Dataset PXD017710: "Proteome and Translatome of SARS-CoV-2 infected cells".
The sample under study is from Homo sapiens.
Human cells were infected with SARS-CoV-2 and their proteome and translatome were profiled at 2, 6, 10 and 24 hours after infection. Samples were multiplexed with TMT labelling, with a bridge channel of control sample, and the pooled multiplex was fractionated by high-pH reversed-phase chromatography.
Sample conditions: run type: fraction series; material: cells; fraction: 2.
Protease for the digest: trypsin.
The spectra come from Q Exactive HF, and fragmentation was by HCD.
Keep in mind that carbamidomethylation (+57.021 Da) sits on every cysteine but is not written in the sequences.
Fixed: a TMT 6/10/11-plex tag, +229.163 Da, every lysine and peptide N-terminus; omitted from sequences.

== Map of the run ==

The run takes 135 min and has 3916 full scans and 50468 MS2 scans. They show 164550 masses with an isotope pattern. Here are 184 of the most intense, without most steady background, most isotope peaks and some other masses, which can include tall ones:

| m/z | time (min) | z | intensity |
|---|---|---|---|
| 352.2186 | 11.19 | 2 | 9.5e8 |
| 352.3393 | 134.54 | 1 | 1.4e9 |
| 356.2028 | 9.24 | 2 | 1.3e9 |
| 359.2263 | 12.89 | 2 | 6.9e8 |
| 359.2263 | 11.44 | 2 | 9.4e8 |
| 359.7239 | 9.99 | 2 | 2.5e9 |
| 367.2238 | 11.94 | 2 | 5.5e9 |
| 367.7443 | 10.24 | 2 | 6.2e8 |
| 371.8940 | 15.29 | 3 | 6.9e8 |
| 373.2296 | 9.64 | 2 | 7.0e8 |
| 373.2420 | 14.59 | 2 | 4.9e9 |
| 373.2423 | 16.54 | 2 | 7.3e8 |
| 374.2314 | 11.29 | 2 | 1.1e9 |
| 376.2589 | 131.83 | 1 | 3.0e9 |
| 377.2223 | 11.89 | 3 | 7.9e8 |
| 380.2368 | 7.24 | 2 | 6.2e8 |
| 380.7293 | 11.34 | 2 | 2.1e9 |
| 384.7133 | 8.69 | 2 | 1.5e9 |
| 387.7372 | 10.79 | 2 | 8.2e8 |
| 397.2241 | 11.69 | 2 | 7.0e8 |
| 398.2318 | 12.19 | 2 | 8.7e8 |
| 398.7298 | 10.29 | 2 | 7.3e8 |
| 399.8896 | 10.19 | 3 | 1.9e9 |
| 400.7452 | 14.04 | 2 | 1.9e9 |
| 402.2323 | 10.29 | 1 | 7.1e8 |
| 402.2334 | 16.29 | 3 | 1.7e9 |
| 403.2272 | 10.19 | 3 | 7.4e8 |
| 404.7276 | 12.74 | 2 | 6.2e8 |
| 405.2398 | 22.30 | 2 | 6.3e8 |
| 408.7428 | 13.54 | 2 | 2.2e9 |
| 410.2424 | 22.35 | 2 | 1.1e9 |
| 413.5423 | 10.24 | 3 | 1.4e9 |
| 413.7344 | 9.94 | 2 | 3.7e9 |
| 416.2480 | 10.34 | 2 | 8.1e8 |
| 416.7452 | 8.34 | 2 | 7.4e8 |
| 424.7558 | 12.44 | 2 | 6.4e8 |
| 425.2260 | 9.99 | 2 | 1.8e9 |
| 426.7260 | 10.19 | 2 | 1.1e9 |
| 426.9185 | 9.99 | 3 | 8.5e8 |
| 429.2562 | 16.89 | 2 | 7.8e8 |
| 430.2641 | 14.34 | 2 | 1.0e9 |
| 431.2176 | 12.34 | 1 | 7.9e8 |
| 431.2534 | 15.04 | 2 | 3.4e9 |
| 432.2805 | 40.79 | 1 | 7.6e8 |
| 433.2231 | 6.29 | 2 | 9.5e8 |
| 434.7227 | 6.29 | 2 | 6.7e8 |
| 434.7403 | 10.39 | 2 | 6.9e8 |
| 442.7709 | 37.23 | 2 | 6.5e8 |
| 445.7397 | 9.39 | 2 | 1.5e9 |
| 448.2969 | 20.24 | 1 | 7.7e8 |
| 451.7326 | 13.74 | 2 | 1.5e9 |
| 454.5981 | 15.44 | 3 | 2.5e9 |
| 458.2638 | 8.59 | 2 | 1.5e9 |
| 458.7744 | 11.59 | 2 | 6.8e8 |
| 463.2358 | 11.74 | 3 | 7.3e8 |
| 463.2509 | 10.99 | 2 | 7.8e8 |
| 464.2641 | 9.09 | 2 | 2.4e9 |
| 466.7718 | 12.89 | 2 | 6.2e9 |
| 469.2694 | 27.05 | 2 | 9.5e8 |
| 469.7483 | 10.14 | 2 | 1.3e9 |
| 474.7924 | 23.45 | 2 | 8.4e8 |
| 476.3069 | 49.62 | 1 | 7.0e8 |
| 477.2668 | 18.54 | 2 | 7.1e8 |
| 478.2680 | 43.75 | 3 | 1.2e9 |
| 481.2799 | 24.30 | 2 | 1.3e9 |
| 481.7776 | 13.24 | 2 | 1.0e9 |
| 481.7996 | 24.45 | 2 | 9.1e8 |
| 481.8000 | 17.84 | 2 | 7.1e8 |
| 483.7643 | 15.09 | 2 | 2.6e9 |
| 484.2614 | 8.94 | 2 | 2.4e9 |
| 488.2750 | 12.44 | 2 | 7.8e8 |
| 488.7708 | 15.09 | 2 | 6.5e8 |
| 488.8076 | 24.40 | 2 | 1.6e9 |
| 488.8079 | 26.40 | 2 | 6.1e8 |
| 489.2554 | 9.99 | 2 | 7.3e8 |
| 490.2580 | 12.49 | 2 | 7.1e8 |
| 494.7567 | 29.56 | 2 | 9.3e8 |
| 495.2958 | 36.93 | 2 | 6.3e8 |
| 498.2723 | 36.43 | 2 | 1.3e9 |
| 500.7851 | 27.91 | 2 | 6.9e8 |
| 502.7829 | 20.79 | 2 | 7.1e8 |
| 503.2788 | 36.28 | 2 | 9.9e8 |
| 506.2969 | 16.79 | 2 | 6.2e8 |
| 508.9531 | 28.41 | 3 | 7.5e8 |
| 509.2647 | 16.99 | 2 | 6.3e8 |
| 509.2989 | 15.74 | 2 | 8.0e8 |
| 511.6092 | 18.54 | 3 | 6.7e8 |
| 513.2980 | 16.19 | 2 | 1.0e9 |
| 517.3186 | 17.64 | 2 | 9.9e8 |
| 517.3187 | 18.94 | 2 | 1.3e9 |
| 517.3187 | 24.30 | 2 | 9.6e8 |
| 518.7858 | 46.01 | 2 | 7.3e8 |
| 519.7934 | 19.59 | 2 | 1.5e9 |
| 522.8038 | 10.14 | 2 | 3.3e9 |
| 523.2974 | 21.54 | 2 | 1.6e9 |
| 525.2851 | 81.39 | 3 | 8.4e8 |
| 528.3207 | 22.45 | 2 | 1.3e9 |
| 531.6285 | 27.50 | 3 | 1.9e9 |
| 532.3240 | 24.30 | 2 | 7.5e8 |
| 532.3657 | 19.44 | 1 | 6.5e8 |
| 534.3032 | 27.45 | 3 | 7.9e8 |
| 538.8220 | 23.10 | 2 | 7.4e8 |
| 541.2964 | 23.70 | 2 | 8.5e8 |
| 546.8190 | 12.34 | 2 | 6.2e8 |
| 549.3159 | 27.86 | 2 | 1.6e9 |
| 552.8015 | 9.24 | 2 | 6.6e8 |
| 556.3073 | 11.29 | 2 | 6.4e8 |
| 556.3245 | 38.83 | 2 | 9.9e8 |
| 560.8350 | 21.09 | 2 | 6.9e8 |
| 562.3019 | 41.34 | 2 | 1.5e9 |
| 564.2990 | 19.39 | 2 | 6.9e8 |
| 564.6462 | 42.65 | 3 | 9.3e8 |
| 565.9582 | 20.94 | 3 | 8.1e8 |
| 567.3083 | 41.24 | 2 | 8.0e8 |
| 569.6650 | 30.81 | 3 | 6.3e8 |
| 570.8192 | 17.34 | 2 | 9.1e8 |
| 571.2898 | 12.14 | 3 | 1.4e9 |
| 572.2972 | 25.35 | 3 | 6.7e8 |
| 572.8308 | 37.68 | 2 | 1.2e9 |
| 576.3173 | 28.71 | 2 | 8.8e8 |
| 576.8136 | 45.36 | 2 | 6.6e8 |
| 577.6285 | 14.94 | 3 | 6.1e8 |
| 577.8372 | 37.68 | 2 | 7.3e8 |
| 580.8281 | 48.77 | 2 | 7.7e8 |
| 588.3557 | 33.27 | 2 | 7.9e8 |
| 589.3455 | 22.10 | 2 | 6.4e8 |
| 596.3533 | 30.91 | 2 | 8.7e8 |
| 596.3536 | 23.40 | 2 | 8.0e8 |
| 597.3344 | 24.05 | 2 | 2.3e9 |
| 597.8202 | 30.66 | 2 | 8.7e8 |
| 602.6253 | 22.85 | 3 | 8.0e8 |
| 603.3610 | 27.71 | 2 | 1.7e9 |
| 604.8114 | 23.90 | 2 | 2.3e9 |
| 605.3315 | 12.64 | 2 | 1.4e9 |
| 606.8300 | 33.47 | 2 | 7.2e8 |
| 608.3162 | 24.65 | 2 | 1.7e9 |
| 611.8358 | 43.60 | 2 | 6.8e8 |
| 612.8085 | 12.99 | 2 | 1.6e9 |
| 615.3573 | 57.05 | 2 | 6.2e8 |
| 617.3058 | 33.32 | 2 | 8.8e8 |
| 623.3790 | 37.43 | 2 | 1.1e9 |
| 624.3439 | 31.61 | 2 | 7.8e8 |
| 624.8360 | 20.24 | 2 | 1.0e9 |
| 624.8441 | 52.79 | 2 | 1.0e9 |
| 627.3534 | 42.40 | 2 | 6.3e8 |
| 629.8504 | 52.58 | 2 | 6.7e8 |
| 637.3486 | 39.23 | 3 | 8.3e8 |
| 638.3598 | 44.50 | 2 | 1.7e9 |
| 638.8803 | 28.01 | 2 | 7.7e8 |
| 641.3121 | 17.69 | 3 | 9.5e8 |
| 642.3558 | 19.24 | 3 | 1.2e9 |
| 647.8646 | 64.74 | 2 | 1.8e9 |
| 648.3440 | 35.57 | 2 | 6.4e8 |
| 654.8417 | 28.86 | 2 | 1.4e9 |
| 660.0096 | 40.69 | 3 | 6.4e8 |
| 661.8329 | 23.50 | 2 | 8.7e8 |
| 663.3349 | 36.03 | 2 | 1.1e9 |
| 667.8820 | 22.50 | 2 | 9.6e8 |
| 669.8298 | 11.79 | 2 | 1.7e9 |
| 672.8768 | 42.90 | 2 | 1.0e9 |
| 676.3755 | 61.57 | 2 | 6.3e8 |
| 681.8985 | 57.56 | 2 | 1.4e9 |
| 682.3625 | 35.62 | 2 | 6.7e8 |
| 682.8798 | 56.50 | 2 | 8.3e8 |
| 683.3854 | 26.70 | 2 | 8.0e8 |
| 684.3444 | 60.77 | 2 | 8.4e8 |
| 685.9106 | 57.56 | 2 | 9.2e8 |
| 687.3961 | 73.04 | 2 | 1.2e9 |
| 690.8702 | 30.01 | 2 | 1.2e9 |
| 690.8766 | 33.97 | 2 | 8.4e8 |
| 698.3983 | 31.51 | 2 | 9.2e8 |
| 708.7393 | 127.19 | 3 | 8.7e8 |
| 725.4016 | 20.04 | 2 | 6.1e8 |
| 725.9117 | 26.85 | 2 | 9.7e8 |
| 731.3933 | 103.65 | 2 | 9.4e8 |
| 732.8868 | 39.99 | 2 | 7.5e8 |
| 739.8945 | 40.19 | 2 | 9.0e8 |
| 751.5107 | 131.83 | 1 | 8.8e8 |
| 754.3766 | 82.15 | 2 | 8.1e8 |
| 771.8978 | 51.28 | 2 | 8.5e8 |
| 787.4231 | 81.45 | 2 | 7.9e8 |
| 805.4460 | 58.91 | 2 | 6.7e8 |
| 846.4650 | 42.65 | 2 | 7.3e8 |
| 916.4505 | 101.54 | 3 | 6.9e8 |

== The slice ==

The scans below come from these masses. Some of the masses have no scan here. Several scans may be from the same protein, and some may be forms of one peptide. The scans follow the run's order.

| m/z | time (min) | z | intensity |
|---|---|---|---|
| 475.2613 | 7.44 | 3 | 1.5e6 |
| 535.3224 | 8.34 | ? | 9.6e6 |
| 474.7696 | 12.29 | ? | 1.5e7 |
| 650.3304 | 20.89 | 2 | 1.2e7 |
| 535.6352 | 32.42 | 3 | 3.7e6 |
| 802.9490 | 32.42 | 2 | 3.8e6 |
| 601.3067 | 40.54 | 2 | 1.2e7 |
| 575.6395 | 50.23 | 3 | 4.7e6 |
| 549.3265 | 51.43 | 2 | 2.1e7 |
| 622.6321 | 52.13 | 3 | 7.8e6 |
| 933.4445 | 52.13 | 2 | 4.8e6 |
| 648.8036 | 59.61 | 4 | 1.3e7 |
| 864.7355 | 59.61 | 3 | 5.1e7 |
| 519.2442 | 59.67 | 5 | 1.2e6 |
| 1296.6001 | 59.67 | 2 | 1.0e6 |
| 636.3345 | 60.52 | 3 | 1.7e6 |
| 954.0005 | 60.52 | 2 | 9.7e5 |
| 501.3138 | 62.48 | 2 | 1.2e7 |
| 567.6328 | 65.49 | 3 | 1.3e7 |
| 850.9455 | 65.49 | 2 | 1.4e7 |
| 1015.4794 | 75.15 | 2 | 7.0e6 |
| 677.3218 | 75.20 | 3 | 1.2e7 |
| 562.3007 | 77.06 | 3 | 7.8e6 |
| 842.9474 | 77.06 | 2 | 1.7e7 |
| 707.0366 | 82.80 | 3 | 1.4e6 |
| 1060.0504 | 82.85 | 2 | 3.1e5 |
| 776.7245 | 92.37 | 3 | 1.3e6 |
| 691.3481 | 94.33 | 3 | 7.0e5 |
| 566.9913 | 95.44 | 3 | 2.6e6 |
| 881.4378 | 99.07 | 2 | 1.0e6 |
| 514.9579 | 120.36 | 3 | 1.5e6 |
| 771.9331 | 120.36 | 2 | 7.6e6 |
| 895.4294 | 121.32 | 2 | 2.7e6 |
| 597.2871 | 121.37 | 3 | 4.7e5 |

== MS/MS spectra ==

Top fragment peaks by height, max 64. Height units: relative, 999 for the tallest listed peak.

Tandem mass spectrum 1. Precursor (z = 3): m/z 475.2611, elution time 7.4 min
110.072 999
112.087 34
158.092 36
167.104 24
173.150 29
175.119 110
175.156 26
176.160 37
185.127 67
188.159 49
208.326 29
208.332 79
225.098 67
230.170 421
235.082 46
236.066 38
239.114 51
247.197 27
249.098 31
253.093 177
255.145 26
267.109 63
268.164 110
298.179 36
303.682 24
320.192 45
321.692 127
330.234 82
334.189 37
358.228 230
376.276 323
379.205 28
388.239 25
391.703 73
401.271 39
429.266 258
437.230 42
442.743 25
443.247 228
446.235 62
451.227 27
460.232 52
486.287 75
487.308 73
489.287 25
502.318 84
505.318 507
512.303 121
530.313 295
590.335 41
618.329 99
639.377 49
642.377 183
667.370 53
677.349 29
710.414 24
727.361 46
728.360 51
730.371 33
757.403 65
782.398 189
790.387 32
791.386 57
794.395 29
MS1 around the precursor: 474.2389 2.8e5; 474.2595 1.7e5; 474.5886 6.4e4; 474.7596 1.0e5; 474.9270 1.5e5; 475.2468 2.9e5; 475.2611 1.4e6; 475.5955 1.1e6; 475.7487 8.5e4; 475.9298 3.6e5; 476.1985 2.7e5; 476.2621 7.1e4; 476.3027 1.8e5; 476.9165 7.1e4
ID: QATHDHEK, secure
Protein: High mobility group protein 20A (HMG20A, Q9NP66)
Interpreted peaks: 110.07 imm H, 505.32 y2, 230.17 tag ion, 376.28 y1, 530.31 b3, 429.27 b2, 358.23 b1, 782.40 b5, 642.38 y3, 253.09 internal-HD, 321.69 y3^2, 512.30 b3-H2O, 502.32 a3, 330.23 a1, 391.70 b5^2, 487.31 y2-H2O, 225.10 internal-HD-CO, 757.40 y4, 267.11 internal-HE, 667.37 b4, 460.23 b6^2, 239.11 internal-TH, 639.38 a4, 401.27 a2, 334.19 b4^2, 249.10 internal-HE-H2O, 379.21 y4^2, 451.23 b6-H2O^2

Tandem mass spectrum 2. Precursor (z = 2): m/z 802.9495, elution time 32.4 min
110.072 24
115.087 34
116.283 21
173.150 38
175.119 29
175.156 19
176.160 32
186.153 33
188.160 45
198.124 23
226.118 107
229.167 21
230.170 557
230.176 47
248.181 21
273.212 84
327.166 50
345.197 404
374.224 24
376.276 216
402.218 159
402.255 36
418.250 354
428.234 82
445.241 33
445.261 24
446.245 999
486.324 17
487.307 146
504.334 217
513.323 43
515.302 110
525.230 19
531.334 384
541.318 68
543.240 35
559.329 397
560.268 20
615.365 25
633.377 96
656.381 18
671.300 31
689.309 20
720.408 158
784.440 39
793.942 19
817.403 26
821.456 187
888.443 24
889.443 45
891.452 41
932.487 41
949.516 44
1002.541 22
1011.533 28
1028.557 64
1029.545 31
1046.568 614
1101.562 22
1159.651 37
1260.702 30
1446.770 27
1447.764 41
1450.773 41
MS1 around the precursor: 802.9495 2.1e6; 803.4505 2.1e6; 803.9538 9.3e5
ID: DTIPQTSEQK, secure
Protein: Synergin gamma (SYNRG, Q9UMZ2)
Interpreted peaks: 446.25 b2, 1046.57 y7, 230.17 tag ion, 345.20 b1, 559.33 b3, 531.33 a3, 418.25 a2, 504.33 y2, 376.28 y1, 821.46 y5, 720.41 y4, 487.31 y2-NH3, 226.12 internal-PQ, 633.38 y3, 428.23 b2-H2O, 541.32 b3-H2O, 1028.56 y7-H2O, 327.17 internal-PQT, 949.52 y6, 932.49 y6-NH3, 784.44 b5, 1159.65 y8, 543.24 internal-PQTSE, 1029.55 y7-NH3, 671.30 internal-PQTSEQ, 1260.70 y9, 615.37 y3-H2O, 198.12 internal-PQ-CO, 1101.56 b8, 793.94 parent-H2O^2, 656.38 b4, 486.32 y2-H2O

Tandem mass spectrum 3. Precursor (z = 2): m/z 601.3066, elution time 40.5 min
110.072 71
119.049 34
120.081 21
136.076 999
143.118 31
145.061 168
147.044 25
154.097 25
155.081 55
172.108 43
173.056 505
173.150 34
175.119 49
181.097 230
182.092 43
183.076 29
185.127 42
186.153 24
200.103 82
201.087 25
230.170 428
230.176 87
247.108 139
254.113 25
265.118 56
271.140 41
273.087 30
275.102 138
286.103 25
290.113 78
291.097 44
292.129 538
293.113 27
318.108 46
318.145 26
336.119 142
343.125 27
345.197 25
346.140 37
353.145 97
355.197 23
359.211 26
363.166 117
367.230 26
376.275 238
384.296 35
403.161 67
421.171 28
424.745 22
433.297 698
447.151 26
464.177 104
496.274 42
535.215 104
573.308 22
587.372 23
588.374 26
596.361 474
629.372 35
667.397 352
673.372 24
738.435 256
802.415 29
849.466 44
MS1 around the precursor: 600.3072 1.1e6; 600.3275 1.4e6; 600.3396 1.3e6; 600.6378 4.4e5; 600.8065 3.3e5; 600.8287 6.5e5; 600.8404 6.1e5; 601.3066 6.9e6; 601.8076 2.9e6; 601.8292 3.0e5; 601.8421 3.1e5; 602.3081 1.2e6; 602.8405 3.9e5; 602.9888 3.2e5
ID: none found

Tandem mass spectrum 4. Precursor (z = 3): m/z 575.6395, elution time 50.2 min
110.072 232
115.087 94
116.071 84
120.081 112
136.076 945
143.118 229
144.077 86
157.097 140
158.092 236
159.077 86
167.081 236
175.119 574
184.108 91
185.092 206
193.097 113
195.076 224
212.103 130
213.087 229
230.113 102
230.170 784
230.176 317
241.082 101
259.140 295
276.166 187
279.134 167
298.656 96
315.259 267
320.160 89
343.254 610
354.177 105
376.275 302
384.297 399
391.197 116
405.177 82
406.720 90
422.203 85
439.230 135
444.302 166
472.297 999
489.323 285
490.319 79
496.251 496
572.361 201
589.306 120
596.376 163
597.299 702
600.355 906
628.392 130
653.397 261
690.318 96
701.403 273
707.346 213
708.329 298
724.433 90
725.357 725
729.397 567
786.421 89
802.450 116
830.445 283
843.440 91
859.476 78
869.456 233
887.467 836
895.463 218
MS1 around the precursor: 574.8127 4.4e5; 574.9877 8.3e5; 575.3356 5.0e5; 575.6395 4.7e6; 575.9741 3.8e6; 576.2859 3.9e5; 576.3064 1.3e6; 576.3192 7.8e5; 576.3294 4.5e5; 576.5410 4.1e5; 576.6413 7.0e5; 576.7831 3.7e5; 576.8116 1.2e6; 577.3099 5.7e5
ID: no peptide assigned

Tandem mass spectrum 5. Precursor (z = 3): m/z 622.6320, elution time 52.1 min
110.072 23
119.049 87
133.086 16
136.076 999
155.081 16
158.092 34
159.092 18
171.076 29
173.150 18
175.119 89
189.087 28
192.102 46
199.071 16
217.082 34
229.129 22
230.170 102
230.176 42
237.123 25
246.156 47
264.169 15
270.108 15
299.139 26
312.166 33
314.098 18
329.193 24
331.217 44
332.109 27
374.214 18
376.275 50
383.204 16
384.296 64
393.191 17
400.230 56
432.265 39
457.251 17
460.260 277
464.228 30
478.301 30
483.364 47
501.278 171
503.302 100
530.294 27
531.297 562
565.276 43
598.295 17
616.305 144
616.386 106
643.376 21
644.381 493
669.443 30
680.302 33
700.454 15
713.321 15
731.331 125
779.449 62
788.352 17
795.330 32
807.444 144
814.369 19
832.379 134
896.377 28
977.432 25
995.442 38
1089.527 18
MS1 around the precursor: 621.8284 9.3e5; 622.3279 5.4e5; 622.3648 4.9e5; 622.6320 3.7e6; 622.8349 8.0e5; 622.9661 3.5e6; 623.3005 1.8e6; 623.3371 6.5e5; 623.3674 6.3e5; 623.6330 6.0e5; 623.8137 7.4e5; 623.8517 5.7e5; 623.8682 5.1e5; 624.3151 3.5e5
ID: TEALYYTDDTAM[Oxidation]AR, secure
Protein: ADP-ribosylhydrolase ARH3 (ADPRS, Q9NX46)
Interpreted peaks: 136.08 imm Y, 531.30 b3, 644.38 b4, 460.26 b2, 501.28 y5-CH4SO, 616.31 y6-CH4SO, 807.44 b5, 832.38 y8-CH4SO, 731.33 y7-CH4SO, 616.39 a4, 230.17 tag ion, 503.30 a3, 175.12 y1, 779.45 a5, 400.23 y4-CH4SO, 246.16 y2, 331.22 b1, 565.28 y5, 432.27 a2, 995.44 y9-CH4SO, 158.09 y1-NH3, 217.08 internal-TD, 680.30 y6, 795.33 y7, 464.23 y4, 896.38 y8, 189.09 internal-TD-CO, 332.11 internal-TDD, 329.19 y3-CH4SO, 229.13 y2-NH3, 314.10 internal-TDD-H2O, 393.19 y3, 199.07 internal-TD-H2O

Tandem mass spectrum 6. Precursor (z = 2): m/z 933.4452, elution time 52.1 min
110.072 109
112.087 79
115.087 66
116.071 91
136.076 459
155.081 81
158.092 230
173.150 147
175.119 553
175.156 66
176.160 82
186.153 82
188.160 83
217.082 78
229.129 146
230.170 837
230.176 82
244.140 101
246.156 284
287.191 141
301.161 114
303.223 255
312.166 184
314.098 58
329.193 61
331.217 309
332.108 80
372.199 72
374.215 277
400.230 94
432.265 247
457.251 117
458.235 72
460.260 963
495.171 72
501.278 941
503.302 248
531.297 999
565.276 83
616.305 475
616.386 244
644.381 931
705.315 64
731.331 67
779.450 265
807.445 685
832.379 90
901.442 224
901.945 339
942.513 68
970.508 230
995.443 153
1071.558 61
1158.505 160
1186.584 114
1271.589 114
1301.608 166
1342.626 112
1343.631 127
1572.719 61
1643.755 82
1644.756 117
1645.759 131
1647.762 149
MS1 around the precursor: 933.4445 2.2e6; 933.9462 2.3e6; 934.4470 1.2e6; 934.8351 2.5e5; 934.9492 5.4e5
The same neutral mass as scan 5, in a different charge state and at about the same time. Shared peaks include scan 5's b1, b2, b3, b4, b5, y1, y2 and y5.
ID: TEALYYTDDTAM[Oxidation]AR, secure
Protein: ADP-ribosylhydrolase ARH3 (ADPRS, Q9NX46)
Interpreted peaks: 531.30 b3, 460.26 b2, 501.28 y5-CH4SO, 644.38 b4, 230.17 tag ion, 807.45 b5, 175.12 y1, 616.31 y6-CH4SO, 136.08 imm Y, 901.95 parent-CH4SO^2 13C, 331.22 b1, 246.16 y2, 779.45 a5, 303.22 a1, 503.30 a3, 432.27 a2, 616.39 a4, 970.51 b6, 158.09 y1-NH3, 901.44 parent-CH4SO^2, 1301.61 b9, 1158.51 y10-CH4SO, 995.44 y9-CH4SO, 229.13 y2-NH3, 1343.63 y12-CH4SO 13C, 1186.58 b8, 1271.59 y11-CH4SO, 1342.63 y12-CH4SO, 400.23 y4-CH4SO, 832.38 y8-CH4SO, 565.28 y5, 332.11 internal-TDD, 112.09 imm R-NH3, 217.08 internal-TD, 495.17 internal-YTDD, 942.51 a6, 731.33 y7-CH4SO, 1071.56 b7, 329.19 y3-CH4SO, 314.10 internal-TDD-H2O

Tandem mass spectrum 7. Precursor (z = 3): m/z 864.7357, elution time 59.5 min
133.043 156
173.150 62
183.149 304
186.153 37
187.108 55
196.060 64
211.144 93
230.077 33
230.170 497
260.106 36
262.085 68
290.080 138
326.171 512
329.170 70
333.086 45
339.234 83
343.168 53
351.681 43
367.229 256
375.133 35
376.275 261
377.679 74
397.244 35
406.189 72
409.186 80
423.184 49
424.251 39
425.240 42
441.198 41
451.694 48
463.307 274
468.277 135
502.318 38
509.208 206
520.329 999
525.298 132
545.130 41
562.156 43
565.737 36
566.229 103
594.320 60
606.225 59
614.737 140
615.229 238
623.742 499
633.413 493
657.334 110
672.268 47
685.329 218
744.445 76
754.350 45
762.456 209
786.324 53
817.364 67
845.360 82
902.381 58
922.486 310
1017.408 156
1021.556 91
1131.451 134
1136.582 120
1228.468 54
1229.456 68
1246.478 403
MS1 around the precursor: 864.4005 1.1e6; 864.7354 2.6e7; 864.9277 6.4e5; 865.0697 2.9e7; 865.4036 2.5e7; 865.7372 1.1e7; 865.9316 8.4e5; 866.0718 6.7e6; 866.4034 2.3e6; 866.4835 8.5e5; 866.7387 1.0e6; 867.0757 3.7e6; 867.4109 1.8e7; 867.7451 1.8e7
ID: HTGCCGDNDPIDVCEIGSK, secure
Protein: Inorganic pyrophosphatase (PPA1, Q15181)
Interpreted peaks: 520.33 y3, 326.17 internal-DPI, 623.74 b9^2, 230.17 tag ion, 633.41 y4, 1246.48 b9, 922.49 y6, 183.15 internal-PI-CO, 463.31 y2, 376.28 y1, 367.23 b1, 615.23 b9-NH3^2, 685.33 b4, 762.46 y5, 509.21 b7^2, 133.04 imm C(cam), 1017.41 b7, 614.74 b9-H2O^2, 290.08 internal-CE, 468.28 b2, 1131.45 b8, 525.30 b3, 1136.58 y8, 657.33 a4, 566.23 b8^2, 211.14 internal-PI, 1021.56 y7, 339.23 a1, 845.36 b5, 744.45 y5-H2O, 262.09 internal-CE-CO, 1229.46 b9-NH3, 817.36 a5, 902.38 b6, 1228.47 b9-H2O, 343.17 b4^2, 786.32 b12^2, 423.18 b5^2, 451.69 b6^2, 672.27 b10^2, 333.09 internal-CGD, 425.24 internal-PIDV, 441.20 internal-DPID, 502.32 y3-H2O, 260.11 internal-VC, 375.13 internal-DVC, 230.08 internal-DN

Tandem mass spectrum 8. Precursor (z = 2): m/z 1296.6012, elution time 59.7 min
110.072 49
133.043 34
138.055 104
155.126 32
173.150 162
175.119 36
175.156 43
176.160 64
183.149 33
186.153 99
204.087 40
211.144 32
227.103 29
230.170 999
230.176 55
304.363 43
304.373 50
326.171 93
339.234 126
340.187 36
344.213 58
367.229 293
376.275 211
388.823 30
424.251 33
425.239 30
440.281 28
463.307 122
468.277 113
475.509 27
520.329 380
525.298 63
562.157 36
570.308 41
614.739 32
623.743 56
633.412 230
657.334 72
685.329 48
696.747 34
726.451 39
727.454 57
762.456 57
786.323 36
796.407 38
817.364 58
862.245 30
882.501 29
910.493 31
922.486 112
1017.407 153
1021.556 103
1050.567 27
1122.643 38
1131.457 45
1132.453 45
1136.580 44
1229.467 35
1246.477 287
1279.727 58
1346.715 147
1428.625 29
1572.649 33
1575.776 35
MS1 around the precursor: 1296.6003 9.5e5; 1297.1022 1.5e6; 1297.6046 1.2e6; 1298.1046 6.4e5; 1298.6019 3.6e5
Same neutral mass as scan 7, in a different charge state and at about the same time. Recurring here: that scan's y1, y2, y3, y4, y5, y6, y7 and y8.
ID: HTGCCGDNDPIDVCEIGSK, secure
Protein: Inorganic pyrophosphatase (PPA1, Q15181)
Interpreted peaks: 230.17 tag ion, 520.33 y3, 367.23 b1, 1246.48 b9, 633.41 y4, 376.28 y1, 1017.41 b7, 1346.72 y10, 339.23 a1, 463.31 y2, 468.28 b2, 922.49 y6, 1021.56 y7, 326.17 internal-DPI, 657.33 a4, 525.30 b3, 762.46 y5, 623.74 b9^2, 110.07 imm H, 685.33 b4, 1132.45 b8 13C, 1131.46 b8, 1136.58 y8, 786.32 b12^2, 1575.78 y12, 133.04 imm C(cam), 183.15 internal-PI-CO, 211.14 internal-PI, 614.74 b9-H2O^2, 425.24 internal-PIDV, 440.28 a2

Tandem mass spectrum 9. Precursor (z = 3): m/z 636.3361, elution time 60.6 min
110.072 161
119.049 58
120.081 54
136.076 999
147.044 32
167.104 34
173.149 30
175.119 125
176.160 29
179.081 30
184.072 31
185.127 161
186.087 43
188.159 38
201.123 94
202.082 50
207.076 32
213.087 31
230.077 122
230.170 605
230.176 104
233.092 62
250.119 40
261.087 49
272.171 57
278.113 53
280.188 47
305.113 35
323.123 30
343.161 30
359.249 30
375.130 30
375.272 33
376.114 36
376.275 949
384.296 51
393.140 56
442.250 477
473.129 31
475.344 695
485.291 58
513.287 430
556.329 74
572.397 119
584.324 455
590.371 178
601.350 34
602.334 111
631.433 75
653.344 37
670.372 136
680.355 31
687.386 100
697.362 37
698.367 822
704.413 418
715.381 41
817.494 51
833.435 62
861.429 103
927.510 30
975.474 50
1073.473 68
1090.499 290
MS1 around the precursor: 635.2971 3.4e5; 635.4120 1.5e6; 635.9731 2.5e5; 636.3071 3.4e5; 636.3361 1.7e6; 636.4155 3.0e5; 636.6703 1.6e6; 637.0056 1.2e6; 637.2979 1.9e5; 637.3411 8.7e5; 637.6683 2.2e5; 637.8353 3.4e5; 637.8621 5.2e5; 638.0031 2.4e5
ID: PDAANYNDINDVK, secure
Protein: Inorganic pyrophosphatase (PPA1, Q15181)
Interpreted peaks: 136.08 imm Y, 376.28 y1, 698.37 b5, 475.34 y2, 230.17 tag ion, 442.25 b2, 584.32 b4, 513.29 b3, 704.41 y4, 1090.50 b8, 590.37 y3, 670.37 a5, 230.08 internal-ND, 861.43 b6, 687.39 y4-NH3, 556.33 a4, 1073.47 b8-NH3, 833.44 a6, 485.29 a3, 393.14 internal-YND, 278.11 internal-NY, 817.49 y5, 202.08 internal-ND-CO, 975.47 b7, 186.09 internal-AN, 250.12 internal-NY-CO, 680.36 b5-H2O, 359.25 y1-NH3, 343.16 internal-NDI

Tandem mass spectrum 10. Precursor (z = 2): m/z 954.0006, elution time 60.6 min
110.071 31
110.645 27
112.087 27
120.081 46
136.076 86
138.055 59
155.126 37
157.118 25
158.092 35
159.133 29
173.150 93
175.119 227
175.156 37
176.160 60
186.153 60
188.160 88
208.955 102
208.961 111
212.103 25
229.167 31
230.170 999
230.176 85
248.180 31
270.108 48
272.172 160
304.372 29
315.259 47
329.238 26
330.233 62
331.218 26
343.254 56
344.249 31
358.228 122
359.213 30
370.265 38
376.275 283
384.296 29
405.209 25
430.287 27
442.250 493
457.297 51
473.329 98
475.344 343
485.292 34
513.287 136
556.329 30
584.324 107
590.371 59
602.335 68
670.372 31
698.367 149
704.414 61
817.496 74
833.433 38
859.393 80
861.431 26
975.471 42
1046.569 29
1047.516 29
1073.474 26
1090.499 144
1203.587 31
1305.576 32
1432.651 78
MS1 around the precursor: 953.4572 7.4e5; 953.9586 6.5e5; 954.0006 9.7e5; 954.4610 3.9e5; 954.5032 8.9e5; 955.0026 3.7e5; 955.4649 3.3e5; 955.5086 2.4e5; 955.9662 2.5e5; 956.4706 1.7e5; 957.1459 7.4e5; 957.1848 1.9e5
The same neutral mass as scan 9, in a different charge state and at about the same time. Shared peaks include scan 9's b6, b7, b8, y1, y2, y3, y4 and y5.
ID: PDAANYNDINDVK, secure
Protein: Inorganic pyrophosphatase (PPA1, Q15181)
Interpreted peaks: 230.17 tag ion, 442.25 b2, 475.34 y2, 376.28 y1, 698.37 b5, 1090.50 b8, 513.29 b3, 584.32 b4, 136.08 imm Y, 1432.65 b11, 817.50 y5, 704.41 y4, 590.37 y3, 975.47 b7, 833.43 a6, 485.29 a3, 670.37 a5, 1203.59 b9, 556.33 a4, 1046.57 y7, 1073.47 b8-NH3, 861.43 b6

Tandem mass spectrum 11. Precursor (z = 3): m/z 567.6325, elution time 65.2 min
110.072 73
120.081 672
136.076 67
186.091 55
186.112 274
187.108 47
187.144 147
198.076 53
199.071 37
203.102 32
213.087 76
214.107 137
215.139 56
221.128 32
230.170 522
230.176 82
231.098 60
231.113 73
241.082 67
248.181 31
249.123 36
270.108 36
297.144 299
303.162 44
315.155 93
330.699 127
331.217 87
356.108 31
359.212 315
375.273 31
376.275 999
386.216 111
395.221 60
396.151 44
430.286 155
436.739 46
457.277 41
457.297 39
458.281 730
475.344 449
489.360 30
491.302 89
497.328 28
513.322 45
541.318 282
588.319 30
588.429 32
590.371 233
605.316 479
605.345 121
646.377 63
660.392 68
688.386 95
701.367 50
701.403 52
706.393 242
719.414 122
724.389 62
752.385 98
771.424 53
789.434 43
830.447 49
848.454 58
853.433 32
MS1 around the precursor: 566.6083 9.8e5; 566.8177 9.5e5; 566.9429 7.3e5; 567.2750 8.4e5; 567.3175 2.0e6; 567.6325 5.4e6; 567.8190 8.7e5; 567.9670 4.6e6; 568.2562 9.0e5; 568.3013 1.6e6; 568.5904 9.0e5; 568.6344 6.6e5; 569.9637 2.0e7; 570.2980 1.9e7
ID: EVM[Oxidation]FTEEDVK, secure
Protein: Ribosomal protein S6 kinase alpha-1 (RPS6KA1, Q15418) (or a close relative)
Interpreted peaks: 376.28 y1, 458.28 b2, 120.08 imm F, 230.17 tag ion, 605.32 b3, 475.34 y2, 359.21 b1, 541.32 b3-CH4SO, 590.37 y3, 430.29 a2, 719.41 y4, 752.39 b4, 688.39 b4-CH4SO, 331.22 a1, 213.09 internal-TE-H2O, 231.11 internal-FT-H2O, 724.39 a4, 231.10 internal-TE, 848.45 y5, 701.40 y4-H2O, 830.45 y5-H2O, 789.43 b5-CH4SO, 249.12 internal-FT, 221.13 internal-FT-CO, 203.10 internal-TE-CO, 853.43 b5

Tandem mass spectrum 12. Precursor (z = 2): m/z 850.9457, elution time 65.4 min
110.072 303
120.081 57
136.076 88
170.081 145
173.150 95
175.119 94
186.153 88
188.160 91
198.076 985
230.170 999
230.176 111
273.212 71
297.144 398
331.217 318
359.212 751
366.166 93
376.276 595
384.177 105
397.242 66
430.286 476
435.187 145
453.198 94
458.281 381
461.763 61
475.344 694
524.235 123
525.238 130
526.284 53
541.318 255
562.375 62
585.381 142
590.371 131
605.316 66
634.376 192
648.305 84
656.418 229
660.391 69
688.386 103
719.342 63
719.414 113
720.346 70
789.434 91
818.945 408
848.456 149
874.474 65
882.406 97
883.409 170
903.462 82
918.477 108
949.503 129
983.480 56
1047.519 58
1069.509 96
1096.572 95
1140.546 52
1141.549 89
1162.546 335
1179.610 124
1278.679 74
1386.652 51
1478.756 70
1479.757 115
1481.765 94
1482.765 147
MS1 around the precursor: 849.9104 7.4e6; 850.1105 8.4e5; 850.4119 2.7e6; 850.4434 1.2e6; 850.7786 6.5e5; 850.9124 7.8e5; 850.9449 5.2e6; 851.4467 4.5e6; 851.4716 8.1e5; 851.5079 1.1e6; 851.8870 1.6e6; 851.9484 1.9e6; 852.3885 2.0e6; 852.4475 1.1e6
Same neutral mass as scan 11, in a different charge state and at about the same time. The peaks in common include that scan's b1, b2, b3, y1, y2, y3, y4 and y5.
ID: EVM[Oxidation]FTEEDVK, secure
Protein: Ribosomal protein S6 kinase alpha-1 (RPS6KA1, Q15418) (or a close relative)
Interpreted peaks: 230.17 tag ion, 359.21 b1, 475.34 y2, 376.28 y1, 430.29 a2, 818.95 parent-CH4SO^2, 458.28 b2, 1162.55 b8-CH4SO, 331.22 a1, 541.32 b3-CH4SO, 848.46 y5, 590.37 y3, 949.50 y6, 1179.61 y8-CH4SO, 719.41 y4, 918.48 b6-CH4SO, 688.39 b4-CH4SO, 1096.57 y7, 789.43 b5-CH4SO, 1278.68 y9-CH4SO, 605.32 b3, 1047.52 b7-CH4SO, 120.08 imm F

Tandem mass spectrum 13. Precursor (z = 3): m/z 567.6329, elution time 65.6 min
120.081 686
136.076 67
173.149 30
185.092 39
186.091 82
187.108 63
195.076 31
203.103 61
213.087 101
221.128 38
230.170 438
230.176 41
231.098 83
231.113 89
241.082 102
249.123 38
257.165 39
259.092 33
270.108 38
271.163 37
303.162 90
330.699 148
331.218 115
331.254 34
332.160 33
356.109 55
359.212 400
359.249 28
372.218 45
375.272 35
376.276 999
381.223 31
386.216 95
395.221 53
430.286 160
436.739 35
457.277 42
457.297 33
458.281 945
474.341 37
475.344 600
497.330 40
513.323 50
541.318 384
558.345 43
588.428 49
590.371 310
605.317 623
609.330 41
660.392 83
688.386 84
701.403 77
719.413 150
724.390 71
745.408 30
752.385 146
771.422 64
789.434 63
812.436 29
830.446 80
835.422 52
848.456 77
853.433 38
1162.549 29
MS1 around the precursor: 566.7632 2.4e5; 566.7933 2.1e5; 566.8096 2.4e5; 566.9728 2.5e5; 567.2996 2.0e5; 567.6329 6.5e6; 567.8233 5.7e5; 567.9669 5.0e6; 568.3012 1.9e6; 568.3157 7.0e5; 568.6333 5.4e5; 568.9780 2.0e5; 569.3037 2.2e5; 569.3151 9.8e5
The same neutral mass as scan 12, in a different charge state and at about the same time. Recurring here: that scan's b1, b2, b3, y1, y2, y3, y4 and y5.
ID: EVM[Oxidation]FTEEDVK, secure
Protein: Ribosomal protein S6 kinase alpha-1 (RPS6KA1, Q15418) (or a close relative)
Interpreted peaks: 376.28 y1, 458.28 b2, 120.08 imm F, 605.32 b3, 475.34 y2, 230.17 tag ion, 359.21 b1, 541.32 b3-CH4SO, 590.37 y3, 430.29 a2, 719.41 y4, 752.39 b4, 331.22 a1, 241.08 internal-EE-H2O, 213.09 internal-TE-H2O, 231.11 internal-FT-H2O, 688.39 b4-CH4SO, 231.10 internal-TE, 830.45 y5-H2O, 701.40 y4-H2O, 848.46 y5, 724.39 a4, 789.43 b5-CH4SO, 203.10 internal-TE-CO, 835.42 b5-H2O, 221.13 internal-FT-CO, 853.43 b5, 249.12 internal-FT, 259.09 internal-EE, 1162.55 b8-CH4SO, 359.25 y1-NH3

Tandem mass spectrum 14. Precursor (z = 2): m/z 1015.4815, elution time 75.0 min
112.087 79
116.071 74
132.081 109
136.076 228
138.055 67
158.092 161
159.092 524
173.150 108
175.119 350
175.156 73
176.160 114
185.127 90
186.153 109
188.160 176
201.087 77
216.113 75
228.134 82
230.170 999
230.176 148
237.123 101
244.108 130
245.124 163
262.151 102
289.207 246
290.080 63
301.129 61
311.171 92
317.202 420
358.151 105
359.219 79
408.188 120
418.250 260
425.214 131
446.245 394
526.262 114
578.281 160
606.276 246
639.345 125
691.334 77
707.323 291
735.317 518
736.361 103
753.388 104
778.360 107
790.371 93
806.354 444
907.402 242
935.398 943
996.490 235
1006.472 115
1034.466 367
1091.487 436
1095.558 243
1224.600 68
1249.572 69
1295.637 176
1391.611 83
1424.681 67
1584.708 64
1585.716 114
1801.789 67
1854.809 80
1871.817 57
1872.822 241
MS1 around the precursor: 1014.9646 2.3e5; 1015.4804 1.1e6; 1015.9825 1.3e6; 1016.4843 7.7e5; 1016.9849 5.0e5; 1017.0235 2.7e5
ID: SECEAEVGWNLTYSR, secure
Protein: START domain-containing protein 10 (STARD10, Q9Y365)
Interpreted peaks: 230.17 tag ion, 935.40 b6, 159.09 imm W, 735.32 b4, 806.35 b5, 1091.49 b8, 317.20 b1, 446.25 b2, 1034.47 b7, 175.12 y1, 707.32 a4, 418.25 a2, 606.28 b3, 289.21 a1, 1095.56 y9, 907.40 a6, 996.49 y8, 136.08 imm Y, 1295.64 y11, 245.12 y2-NH3, 158.09 y1-NH3, 578.28 a3, 425.21 y3, 244.11 internal-GW, 639.35 y5, 408.19 y3-NH3, 1006.47 parent-H2O^2, 526.26 y4, 1585.72 y13 13C, 778.36 a5, 358.15 internal-GWN, 753.39 y6, 736.36 y6-NH3, 262.15 y2, 1391.61 b10, 228.13 internal-NL, 112.09 imm R-NH3, 201.09 internal-EA, 216.11 internal-GW-CO, 1224.60 y10, 1424.68 y12, 1584.71 y13, 290.08 internal-EC, 301.13 internal-WN

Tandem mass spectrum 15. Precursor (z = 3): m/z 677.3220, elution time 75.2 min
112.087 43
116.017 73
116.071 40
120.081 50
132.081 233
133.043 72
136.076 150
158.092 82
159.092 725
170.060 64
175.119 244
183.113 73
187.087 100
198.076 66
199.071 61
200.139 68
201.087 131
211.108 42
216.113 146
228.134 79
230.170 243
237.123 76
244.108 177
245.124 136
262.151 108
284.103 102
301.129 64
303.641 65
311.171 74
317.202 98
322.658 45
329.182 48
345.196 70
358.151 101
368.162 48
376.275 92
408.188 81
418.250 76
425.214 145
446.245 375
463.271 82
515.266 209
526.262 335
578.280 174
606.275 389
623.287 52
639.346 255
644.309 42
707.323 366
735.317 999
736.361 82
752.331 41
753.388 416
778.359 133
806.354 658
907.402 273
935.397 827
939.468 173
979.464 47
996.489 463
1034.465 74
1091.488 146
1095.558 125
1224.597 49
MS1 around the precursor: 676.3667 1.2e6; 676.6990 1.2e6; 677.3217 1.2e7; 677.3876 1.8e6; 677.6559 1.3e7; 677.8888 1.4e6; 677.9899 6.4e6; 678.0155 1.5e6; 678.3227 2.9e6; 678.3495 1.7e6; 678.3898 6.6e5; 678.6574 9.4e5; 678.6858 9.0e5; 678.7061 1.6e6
Same neutral mass as scan 14, at another charge and at about the same time. Shared peaks include scan 14's y2, y3, y4, y5, y6, y8, y9 and y10.
ID: SECEAEVGWNLTYSR, secure
Protein: START domain-containing protein 10 (STARD10, Q9Y365)
Interpreted peaks: 735.32 b4, 935.40 b6, 159.09 imm W, 806.35 b5, 996.49 y8, 753.39 y6, 606.28 b3, 446.25 b2, 707.32 a4, 526.26 y4, 907.40 a6, 639.35 y5, 175.12 y1, 230.17 tag ion, 244.11 internal-GW, 578.28 a3, 939.47 y7, 136.08 imm Y, 216.11 internal-GW-CO, 1091.49 b8, 425.21 y3, 245.12 y2-NH3, 778.36 a5, 201.09 internal-EA, 1095.56 y9, 262.15 y2, 358.15 internal-GWN, 317.20 b1, 158.09 y1-NH3, 736.36 y6-NH3, 408.19 y3-NH3, 228.13 internal-NL, 418.25 a2, 311.17 y5-H2O^2, 1034.47 b7, 133.04 imm C(cam), 200.14 internal-NL-CO, 301.13 internal-WN, 1224.60 y10, 329.18 internal-NLT, 979.46 y8-NH3, 112.09 imm R-NH3

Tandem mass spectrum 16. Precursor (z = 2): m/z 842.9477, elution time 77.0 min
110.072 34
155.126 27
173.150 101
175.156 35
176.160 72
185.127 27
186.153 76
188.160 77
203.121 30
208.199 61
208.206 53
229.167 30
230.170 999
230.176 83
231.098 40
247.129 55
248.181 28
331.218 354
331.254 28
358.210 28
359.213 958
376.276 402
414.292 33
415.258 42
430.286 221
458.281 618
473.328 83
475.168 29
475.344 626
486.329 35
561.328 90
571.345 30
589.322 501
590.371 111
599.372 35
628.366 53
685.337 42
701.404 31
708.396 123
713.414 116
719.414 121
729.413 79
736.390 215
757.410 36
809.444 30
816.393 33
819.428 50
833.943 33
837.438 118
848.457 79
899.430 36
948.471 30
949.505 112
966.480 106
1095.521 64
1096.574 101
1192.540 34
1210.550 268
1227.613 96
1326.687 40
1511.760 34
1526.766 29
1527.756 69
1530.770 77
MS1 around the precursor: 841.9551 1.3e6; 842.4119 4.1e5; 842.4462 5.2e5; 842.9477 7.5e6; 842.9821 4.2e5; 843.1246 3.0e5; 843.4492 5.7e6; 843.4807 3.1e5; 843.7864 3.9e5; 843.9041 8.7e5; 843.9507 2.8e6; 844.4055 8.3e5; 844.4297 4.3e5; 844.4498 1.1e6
Relative to scan 11, the neutral mass is about 15.99 Da lighter. Shared peaks include scan 11's b1, b2, y1, y2, y3, y4 and y5. Moved by the same mass: scan 11's b3 to 589.32, b4 to 736.39, b5 to 837.44.
ID: EVMFTEEDVK, secure
Protein: Ribosomal protein S6 kinase alpha-1 (RPS6KA1, Q15418) (or a close relative)
Interpreted peaks: 230.17 tag ion, 359.21 b1, 475.34 y2, 458.28 b2, 589.32 b3, 376.28 y1, 331.22 a1, 1210.55 b8, 430.29 a2, 736.39 b4, 708.40 a4, 719.41 y4, 837.44 b5, 949.51 y6, 590.37 y3, 966.48 b6, 1096.57 y7, 1227.61 y8, 561.33 a3, 848.46 y5, 1095.52 b7, 819.43 b5-H2O, 1326.69 y9, 231.10 internal-TE, 1192.54 b8-H2O, 833.94 parent-H2O^2, 701.40 y4-H2O, 809.44 a5, 948.47 b6-H2O, 475.17 internal-TEED

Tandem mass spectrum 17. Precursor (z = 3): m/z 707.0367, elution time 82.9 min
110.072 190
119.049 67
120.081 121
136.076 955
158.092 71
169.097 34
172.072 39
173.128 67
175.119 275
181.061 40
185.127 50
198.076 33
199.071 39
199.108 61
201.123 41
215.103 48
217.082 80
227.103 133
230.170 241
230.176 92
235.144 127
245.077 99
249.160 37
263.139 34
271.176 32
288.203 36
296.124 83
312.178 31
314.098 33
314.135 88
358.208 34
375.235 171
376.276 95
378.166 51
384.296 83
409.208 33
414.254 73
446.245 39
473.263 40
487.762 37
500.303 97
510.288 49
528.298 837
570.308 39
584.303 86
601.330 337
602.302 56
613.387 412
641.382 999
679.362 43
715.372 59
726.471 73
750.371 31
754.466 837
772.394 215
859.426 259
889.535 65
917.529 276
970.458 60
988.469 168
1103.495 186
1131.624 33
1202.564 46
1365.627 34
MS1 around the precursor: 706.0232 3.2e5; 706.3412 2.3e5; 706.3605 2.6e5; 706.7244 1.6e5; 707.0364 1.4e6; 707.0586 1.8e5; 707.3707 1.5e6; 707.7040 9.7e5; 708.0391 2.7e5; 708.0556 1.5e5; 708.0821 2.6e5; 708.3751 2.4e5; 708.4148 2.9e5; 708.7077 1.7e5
ID: PSNILYVDESGNPESIR, secure
Protein: Ribosomal protein S6 kinase alpha-3 (RPS6KA3, P51812)
Interpreted peaks: 641.38 b4, 136.08 imm Y, 528.30 b3, 754.47 b5, 613.39 a4, 601.33 y5, 917.53 b6, 175.12 y1, 859.43 y8, 230.17 tag ion, 772.39 y7, 1103.50 y10, 375.24 y3, 988.47 y9, 227.10 internal-PE, 235.14 internal-YV-CO, 245.08 internal-DE, 500.30 a3, 314.14 internal-PES, 584.30 y5-NH3, 296.12 internal-PES-H2O, 217.08 internal-ES, 414.25 b2, 726.47 a5, 158.09 y1-NH3, 173.13 internal-SI-CO, 889.54 a6, 199.11 internal-PE-CO, 970.46 y9-H2O, 715.37 y6, 378.17 internal-YVD, 510.29 b3-H2O, 215.10 internal-VD, 1202.56 y11, 201.12 internal-SI, 199.07 internal-ES-H2O, 172.07 internal-GN, 288.20 y2, 263.14 internal-YV, 1365.63 y12, 358.21 y3-NH3, 1131.62 b8, 271.18 y2-NH3

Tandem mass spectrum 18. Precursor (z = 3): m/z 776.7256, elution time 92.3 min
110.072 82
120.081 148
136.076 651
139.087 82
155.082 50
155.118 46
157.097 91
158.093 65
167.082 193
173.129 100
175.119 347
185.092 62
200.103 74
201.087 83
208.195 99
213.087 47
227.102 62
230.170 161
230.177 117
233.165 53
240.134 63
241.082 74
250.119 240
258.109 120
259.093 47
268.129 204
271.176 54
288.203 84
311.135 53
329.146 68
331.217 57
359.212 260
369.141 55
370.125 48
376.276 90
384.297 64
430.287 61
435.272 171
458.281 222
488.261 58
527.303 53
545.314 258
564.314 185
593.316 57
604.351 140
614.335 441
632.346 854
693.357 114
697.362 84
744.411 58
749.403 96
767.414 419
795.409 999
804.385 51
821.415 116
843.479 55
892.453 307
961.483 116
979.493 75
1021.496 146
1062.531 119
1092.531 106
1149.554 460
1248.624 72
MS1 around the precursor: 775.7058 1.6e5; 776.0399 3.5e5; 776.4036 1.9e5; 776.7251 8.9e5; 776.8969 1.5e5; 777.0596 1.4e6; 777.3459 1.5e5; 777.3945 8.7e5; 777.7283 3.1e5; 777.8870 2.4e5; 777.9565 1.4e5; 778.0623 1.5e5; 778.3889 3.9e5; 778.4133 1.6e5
ID: EVSSYPSTVGAEAQEEFLR, secure
Protein: DNA fragmentation factor subunit beta (DFFB, O76075)
Interpreted peaks: 795.41 b5, 632.35 b4, 136.08 imm Y, 1149.55 y10, 614.34 b4-H2O, 767.41 a5, 175.12 y1, 892.45 b6, 359.21 b1, 545.31 b3, 458.28 b2, 167.08 internal-PS-H2O, 564.31 y4, 435.27 y3, 230.17 tag ion, 120.08 imm F, 1021.50 y8, 604.35 a4, 258.11 internal-QE, 1062.53 b8-H2O, 821.42 y6, 961.48 b7-H2O, 693.36 y5, 1092.53 y9, 157.10 internal-VG, 288.20 y2, 201.09 internal-AE, 979.49 b7, 241.08 internal-EE-H2O, 200.10 internal-AQ, 1248.62 y11, 329.15 internal-EAQ, 158.09 y1-NH3, 185.09 internal-PS, 430.29 a2, 331.22 a1, 271.18 y2-NH3, 311.14 internal-EAQ-H2O, 527.30 b3-H2O, 804.39 y6-NH3, 259.09 internal-EE

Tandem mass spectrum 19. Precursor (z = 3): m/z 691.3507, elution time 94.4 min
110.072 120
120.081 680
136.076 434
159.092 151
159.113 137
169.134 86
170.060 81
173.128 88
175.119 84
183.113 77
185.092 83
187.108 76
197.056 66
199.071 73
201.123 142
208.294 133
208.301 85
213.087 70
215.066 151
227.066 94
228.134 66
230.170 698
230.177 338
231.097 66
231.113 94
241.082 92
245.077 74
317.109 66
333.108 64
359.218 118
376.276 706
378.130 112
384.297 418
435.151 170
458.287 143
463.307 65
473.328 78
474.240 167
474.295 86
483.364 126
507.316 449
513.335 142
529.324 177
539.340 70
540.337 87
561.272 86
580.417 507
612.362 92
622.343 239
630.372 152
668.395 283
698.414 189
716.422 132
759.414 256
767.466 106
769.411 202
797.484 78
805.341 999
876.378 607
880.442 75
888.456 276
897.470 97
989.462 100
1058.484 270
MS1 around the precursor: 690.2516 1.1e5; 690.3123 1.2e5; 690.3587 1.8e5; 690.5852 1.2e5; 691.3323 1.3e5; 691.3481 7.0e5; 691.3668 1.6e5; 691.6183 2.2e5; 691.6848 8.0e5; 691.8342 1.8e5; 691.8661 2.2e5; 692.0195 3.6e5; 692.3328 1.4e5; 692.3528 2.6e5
ID: EDSEDALSVQFDMK, secure
Protein: Synergin gamma (SYNRG, Q9UMZ2)
Interpreted peaks: 805.34 b5, 376.28 y1, 230.17 tag ion, 120.08 imm F, 876.38 b6, 507.32 y2, 1058.48 b8-H2O, 622.34 y3, 769.41 y4, 474.24 b2, 989.46 b7, 897.47 y5, 561.27 b3, 880.44 y5-NH3

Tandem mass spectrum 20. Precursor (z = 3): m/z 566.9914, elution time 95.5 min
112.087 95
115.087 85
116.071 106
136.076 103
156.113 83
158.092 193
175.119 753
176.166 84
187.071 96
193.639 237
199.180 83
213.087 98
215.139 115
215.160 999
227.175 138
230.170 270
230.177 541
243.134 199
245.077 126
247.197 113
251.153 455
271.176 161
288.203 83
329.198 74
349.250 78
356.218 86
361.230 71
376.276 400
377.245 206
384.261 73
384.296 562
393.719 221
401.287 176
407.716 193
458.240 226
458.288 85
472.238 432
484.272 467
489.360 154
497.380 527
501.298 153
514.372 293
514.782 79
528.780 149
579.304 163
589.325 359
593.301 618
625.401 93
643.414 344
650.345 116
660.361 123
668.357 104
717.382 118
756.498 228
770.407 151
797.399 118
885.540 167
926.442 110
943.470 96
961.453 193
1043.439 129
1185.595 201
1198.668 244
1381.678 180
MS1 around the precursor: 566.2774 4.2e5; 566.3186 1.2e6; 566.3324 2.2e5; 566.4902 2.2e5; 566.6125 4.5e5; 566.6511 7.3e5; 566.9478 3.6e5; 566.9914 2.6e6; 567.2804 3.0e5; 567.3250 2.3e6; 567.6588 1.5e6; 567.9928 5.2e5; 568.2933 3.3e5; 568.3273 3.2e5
ID: RDPSEEIEILLR, secure
Protein: Ribosomal protein S6 kinase alpha-1 (RPS6KA1, Q15418) (or a close relative)
Interpreted peaks: 175.12 y1, 593.30 b8^2, 484.27 b2-NH3, 251.15 b2^2, 472.24 b6^2, 643.41 y5, 514.37 y4, 230.17 tag ion, 1198.67 y10, 193.64 b1^2, 756.50 y6, 1185.60 b8, 243.13 internal-EI, 158.09 y1-NH3, 407.72 b5^2, 401.29 y3, 885.54 y7, 271.18 y2-NH3, 501.30 b2, 528.78 b7^2, 227.18 internal-IL, 797.40 b5-NH3, 215.14 internal-EI-CO, 926.44 b6-NH3, 668.36 b4-NH3, 213.09 internal-DP, 943.47 b6, 112.09 imm R-NH3, 625.40 y5-H2O, 356.22 internal-IEI, 288.20 y2, 199.18 internal-IL-CO, 384.26 y3-NH3

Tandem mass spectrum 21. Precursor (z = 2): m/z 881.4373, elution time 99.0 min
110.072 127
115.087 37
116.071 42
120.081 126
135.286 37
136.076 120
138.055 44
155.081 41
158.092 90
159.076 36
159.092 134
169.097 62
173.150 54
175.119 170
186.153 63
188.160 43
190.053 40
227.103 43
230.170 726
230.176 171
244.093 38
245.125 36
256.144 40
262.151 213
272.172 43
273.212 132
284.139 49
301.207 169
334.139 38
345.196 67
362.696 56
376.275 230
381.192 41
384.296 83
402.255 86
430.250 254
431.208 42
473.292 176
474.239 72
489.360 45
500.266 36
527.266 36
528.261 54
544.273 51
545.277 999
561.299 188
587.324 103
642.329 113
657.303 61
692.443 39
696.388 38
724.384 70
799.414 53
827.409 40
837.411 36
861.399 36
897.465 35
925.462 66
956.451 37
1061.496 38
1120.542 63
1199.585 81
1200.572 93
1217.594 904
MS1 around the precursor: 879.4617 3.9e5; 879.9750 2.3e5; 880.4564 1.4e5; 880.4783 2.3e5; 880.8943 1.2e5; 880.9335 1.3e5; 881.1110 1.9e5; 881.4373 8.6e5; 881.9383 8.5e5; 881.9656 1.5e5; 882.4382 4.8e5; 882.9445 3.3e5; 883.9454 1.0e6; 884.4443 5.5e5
ID: AEDPPWFEGLESR, secure
Protein: DNA fragmentation factor subunit beta (DFFB, O76075)
Interpreted peaks: 545.28 b3, 1217.59 y10, 230.17 tag ion, 430.25 b2, 262.15 y2, 561.30 y5, 175.12 y1, 301.21 b1, 159.09 imm W, 273.21 a1, 120.08 imm F, 642.33 b4, 1200.57 y10-NH3, 158.09 y1-NH3, 402.26 a2, 1199.59 y10-H2O, 925.46 b6, 1120.54 y9, 657.30 internal-PPWFE, 528.26 internal-PPWF, 544.27 y5-NH3, 284.14 internal-PW, 431.21 internal-PWF, 381.19 internal-PPW, 256.14 internal-PW-CO, 334.14 internal-FEG, 245.13 y2-NH3, 527.27 b3-H2O, 837.41 y7, 897.47 a6

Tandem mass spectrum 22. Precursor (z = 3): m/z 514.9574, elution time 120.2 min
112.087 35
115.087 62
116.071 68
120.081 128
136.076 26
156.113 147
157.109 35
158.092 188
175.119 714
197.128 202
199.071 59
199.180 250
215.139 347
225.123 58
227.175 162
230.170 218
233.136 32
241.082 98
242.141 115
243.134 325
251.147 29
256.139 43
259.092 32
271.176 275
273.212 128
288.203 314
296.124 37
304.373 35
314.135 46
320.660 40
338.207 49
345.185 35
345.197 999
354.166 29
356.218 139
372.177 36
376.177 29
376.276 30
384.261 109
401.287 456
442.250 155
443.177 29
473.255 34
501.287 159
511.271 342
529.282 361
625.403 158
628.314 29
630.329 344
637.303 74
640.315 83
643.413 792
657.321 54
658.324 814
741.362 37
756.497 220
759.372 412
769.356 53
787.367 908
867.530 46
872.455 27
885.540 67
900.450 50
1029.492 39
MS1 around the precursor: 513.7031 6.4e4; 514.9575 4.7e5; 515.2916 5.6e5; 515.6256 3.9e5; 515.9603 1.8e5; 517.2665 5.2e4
Compared with scan 20, the neutral mass is about 156.10 Da lighter. Shared peaks include that scan's y1, y2, y3, y5, y6 and y7. Moved by the same mass: scan 20's b2 to 345.20 (b1 here), b6 to 787.37 (b5 here), b8 to 1029.49 (b7 here).
ID: DPSEEIEILLR, secure
Protein: Ribosomal protein S6 kinase alpha-1 (RPS6KA1, Q15418) (or a close relative)
Interpreted peaks: 345.20 b1, 787.37 b5, 658.32 b4, 643.41 y5, 175.12 y1, 401.29 y3, 759.37 a5, 529.28 b3, 215.14 internal-EI-CO, 630.33 a4, 511.27 b3-H2O, 243.13 internal-EI, 288.20 y2, 271.18 y2-NH3, 199.18 internal-IL-CO, 756.50 y6, 230.17 tag ion, 158.09 y1-NH3, 227.18 internal-IL, 501.29 a3, 625.40 y5-H2O, 442.25 b2, 356.22 internal-IEI, 384.26 y3-NH3, 241.08 internal-EE-H2O, 640.32 b4-H2O, 885.54 y7, 225.12 internal-EI-H2O, 769.36 b5-H2O, 900.45 b6, 338.21 internal-IEI-H2O, 314.14 internal-PSE, 867.53 y7-H2O, 1029.49 b7, 296.12 internal-PSE-H2O, 372.18 internal-EEI, 157.11 y1-H2O, 112.09 imm R-NH3, 259.09 internal-EE, 354.17 internal-EEI-H2O, 443.18 internal-PSEE, 872.46 a6

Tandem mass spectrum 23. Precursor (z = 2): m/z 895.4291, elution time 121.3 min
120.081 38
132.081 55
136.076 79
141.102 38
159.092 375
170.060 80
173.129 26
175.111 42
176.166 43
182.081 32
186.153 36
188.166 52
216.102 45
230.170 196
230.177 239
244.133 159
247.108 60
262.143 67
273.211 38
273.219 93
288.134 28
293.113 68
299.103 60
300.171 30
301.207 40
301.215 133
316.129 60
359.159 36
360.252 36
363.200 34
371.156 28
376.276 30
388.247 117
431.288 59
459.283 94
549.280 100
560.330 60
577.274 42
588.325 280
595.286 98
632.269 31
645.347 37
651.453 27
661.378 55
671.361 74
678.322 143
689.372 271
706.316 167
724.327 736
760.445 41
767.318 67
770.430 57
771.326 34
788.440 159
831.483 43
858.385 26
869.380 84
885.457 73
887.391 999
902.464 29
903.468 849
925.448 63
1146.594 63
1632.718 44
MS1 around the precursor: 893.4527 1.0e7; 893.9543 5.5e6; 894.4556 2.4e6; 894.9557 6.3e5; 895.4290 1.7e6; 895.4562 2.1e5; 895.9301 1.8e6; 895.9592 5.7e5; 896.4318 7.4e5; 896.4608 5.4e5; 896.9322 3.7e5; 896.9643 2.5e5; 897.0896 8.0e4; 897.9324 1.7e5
ID: ASAETVDPASLWEY and a sodium ion in place of a proton (+21.982 Da), position not fixed by the fragments, probable
Protein: Fascin (FSCN1, Q16658)
Interpreted peaks: 887.39 y7, 903.47 b7, 159.09 imm W, 588.33 b4, 689.37 b5, 230.17 tag ion, 788.44 b6, 388.25 b2, 459.28 b3, 869.38 y7-H2O, 136.08 imm Y, 671.36 b5-H2O, 885.46 b7-H2O, 560.33 a4, 431.29 a3, 770.43 b6-H2O, 661.38 a5, 760.45 a6, 301.21 b1, 273.21 a1, 360.25 a2, 182.08 y1, 632.27 y4, 300.17 internal-LW, 371.16 internal-DPAS

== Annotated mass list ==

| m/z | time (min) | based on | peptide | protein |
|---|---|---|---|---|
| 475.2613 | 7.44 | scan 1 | QATHDHEK | HMG20A |
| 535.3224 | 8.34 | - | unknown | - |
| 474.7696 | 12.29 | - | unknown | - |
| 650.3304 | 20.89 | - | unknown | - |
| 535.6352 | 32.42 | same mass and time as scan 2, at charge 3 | DTIPQTSEQK | SYNRG |
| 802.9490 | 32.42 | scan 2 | DTIPQTSEQK | SYNRG |
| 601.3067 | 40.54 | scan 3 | unknown | - |
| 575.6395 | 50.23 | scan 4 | unknown | - |
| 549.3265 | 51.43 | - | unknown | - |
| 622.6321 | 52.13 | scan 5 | TEALYYTDDTAM[Oxidation]AR | ADPRS |
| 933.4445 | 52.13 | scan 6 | TEALYYTDDTAM[Oxidation]AR | ADPRS |
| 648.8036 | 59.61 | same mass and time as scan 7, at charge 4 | HTGCCGDNDPIDVCEIGSK | PPA1 |
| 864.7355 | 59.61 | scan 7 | HTGCCGDNDPIDVCEIGSK | PPA1 |
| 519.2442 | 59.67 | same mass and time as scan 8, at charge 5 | HTGCCGDNDPIDVCEIGSK | PPA1 |
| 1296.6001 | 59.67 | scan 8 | HTGCCGDNDPIDVCEIGSK | PPA1 |
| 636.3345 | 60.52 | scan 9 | PDAANYNDINDVK | PPA1 |
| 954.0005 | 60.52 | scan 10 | PDAANYNDINDVK | PPA1 |
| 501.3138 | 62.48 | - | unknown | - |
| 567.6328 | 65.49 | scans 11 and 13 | EVM[Oxidation]FTEEDVK | RPS6KA1 (or a close relative) |
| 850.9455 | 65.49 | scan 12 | EVM[Oxidation]FTEEDVK | RPS6KA1 (or a close relative) |
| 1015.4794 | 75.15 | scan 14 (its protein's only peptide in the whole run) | SECEAEVGWNLTYSR | STARD10 (rests on one peptide) |
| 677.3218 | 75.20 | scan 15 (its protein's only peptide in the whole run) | SECEAEVGWNLTYSR | STARD10 (rests on one peptide) |
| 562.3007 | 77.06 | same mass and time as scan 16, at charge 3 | EVMFTEEDVK | RPS6KA1 (or a close relative) |
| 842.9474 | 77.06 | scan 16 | EVMFTEEDVK | RPS6KA1 (or a close relative) |
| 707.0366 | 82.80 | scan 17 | PSNILYVDESGNPESIR | RPS6KA3 |
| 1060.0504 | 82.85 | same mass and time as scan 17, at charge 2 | PSNILYVDESGNPESIR | RPS6KA3 |
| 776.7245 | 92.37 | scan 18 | EVSSYPSTVGAEAQEEFLR | DFFB |
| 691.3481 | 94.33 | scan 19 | EDSEDALSVQFDMK | SYNRG |
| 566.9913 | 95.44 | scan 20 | RDPSEEIEILLR | RPS6KA1 (or a close relative) |
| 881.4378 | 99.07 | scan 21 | AEDPPWFEGLESR | DFFB |
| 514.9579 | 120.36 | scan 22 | DPSEEIEILLR | RPS6KA1 (or a close relative) |
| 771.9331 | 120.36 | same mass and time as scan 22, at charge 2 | DPSEEIEILLR | RPS6KA1 (or a close relative) |
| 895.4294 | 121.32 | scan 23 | ASAETVDPASLWEY and a sodium ion in place of a proton (+21.982 Da), position not fixed by the fragments | FSCN1 |
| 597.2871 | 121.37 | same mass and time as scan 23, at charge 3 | ASAETVDPASLWEY with a sodium ion in place of a proton (+21.982 Da) (unlocalised) | FSCN1 |

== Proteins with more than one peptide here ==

- Scans 2 and 19: 2 peptides of Synergin gamma (SYNRG, Q9UMZ2). These scans cover residues 826-839 and 969-978 of its 1314 residues.
- Scans 7, 8, 9 and 10: 2 peptides of Inorganic pyrophosphatase (PPA1, Q15181). These scans cover residues 110-128 and 164-176 of its 289 residues.
- Scans 11, 12, 13, 16, 20 and 22: 3 peptides of Ribosomal protein S6 kinase alpha-1 (RPS6KA1, Q15418). These scans cover residues 156-165 and 454-465 of its 735 residues. Each could also come from a close relative.
- Scans 18 and 21: 2 peptides of DNA fragmentation factor subunit beta (DFFB, O76075). These scans cover residues 136-148 and 170-188 of its 338 residues.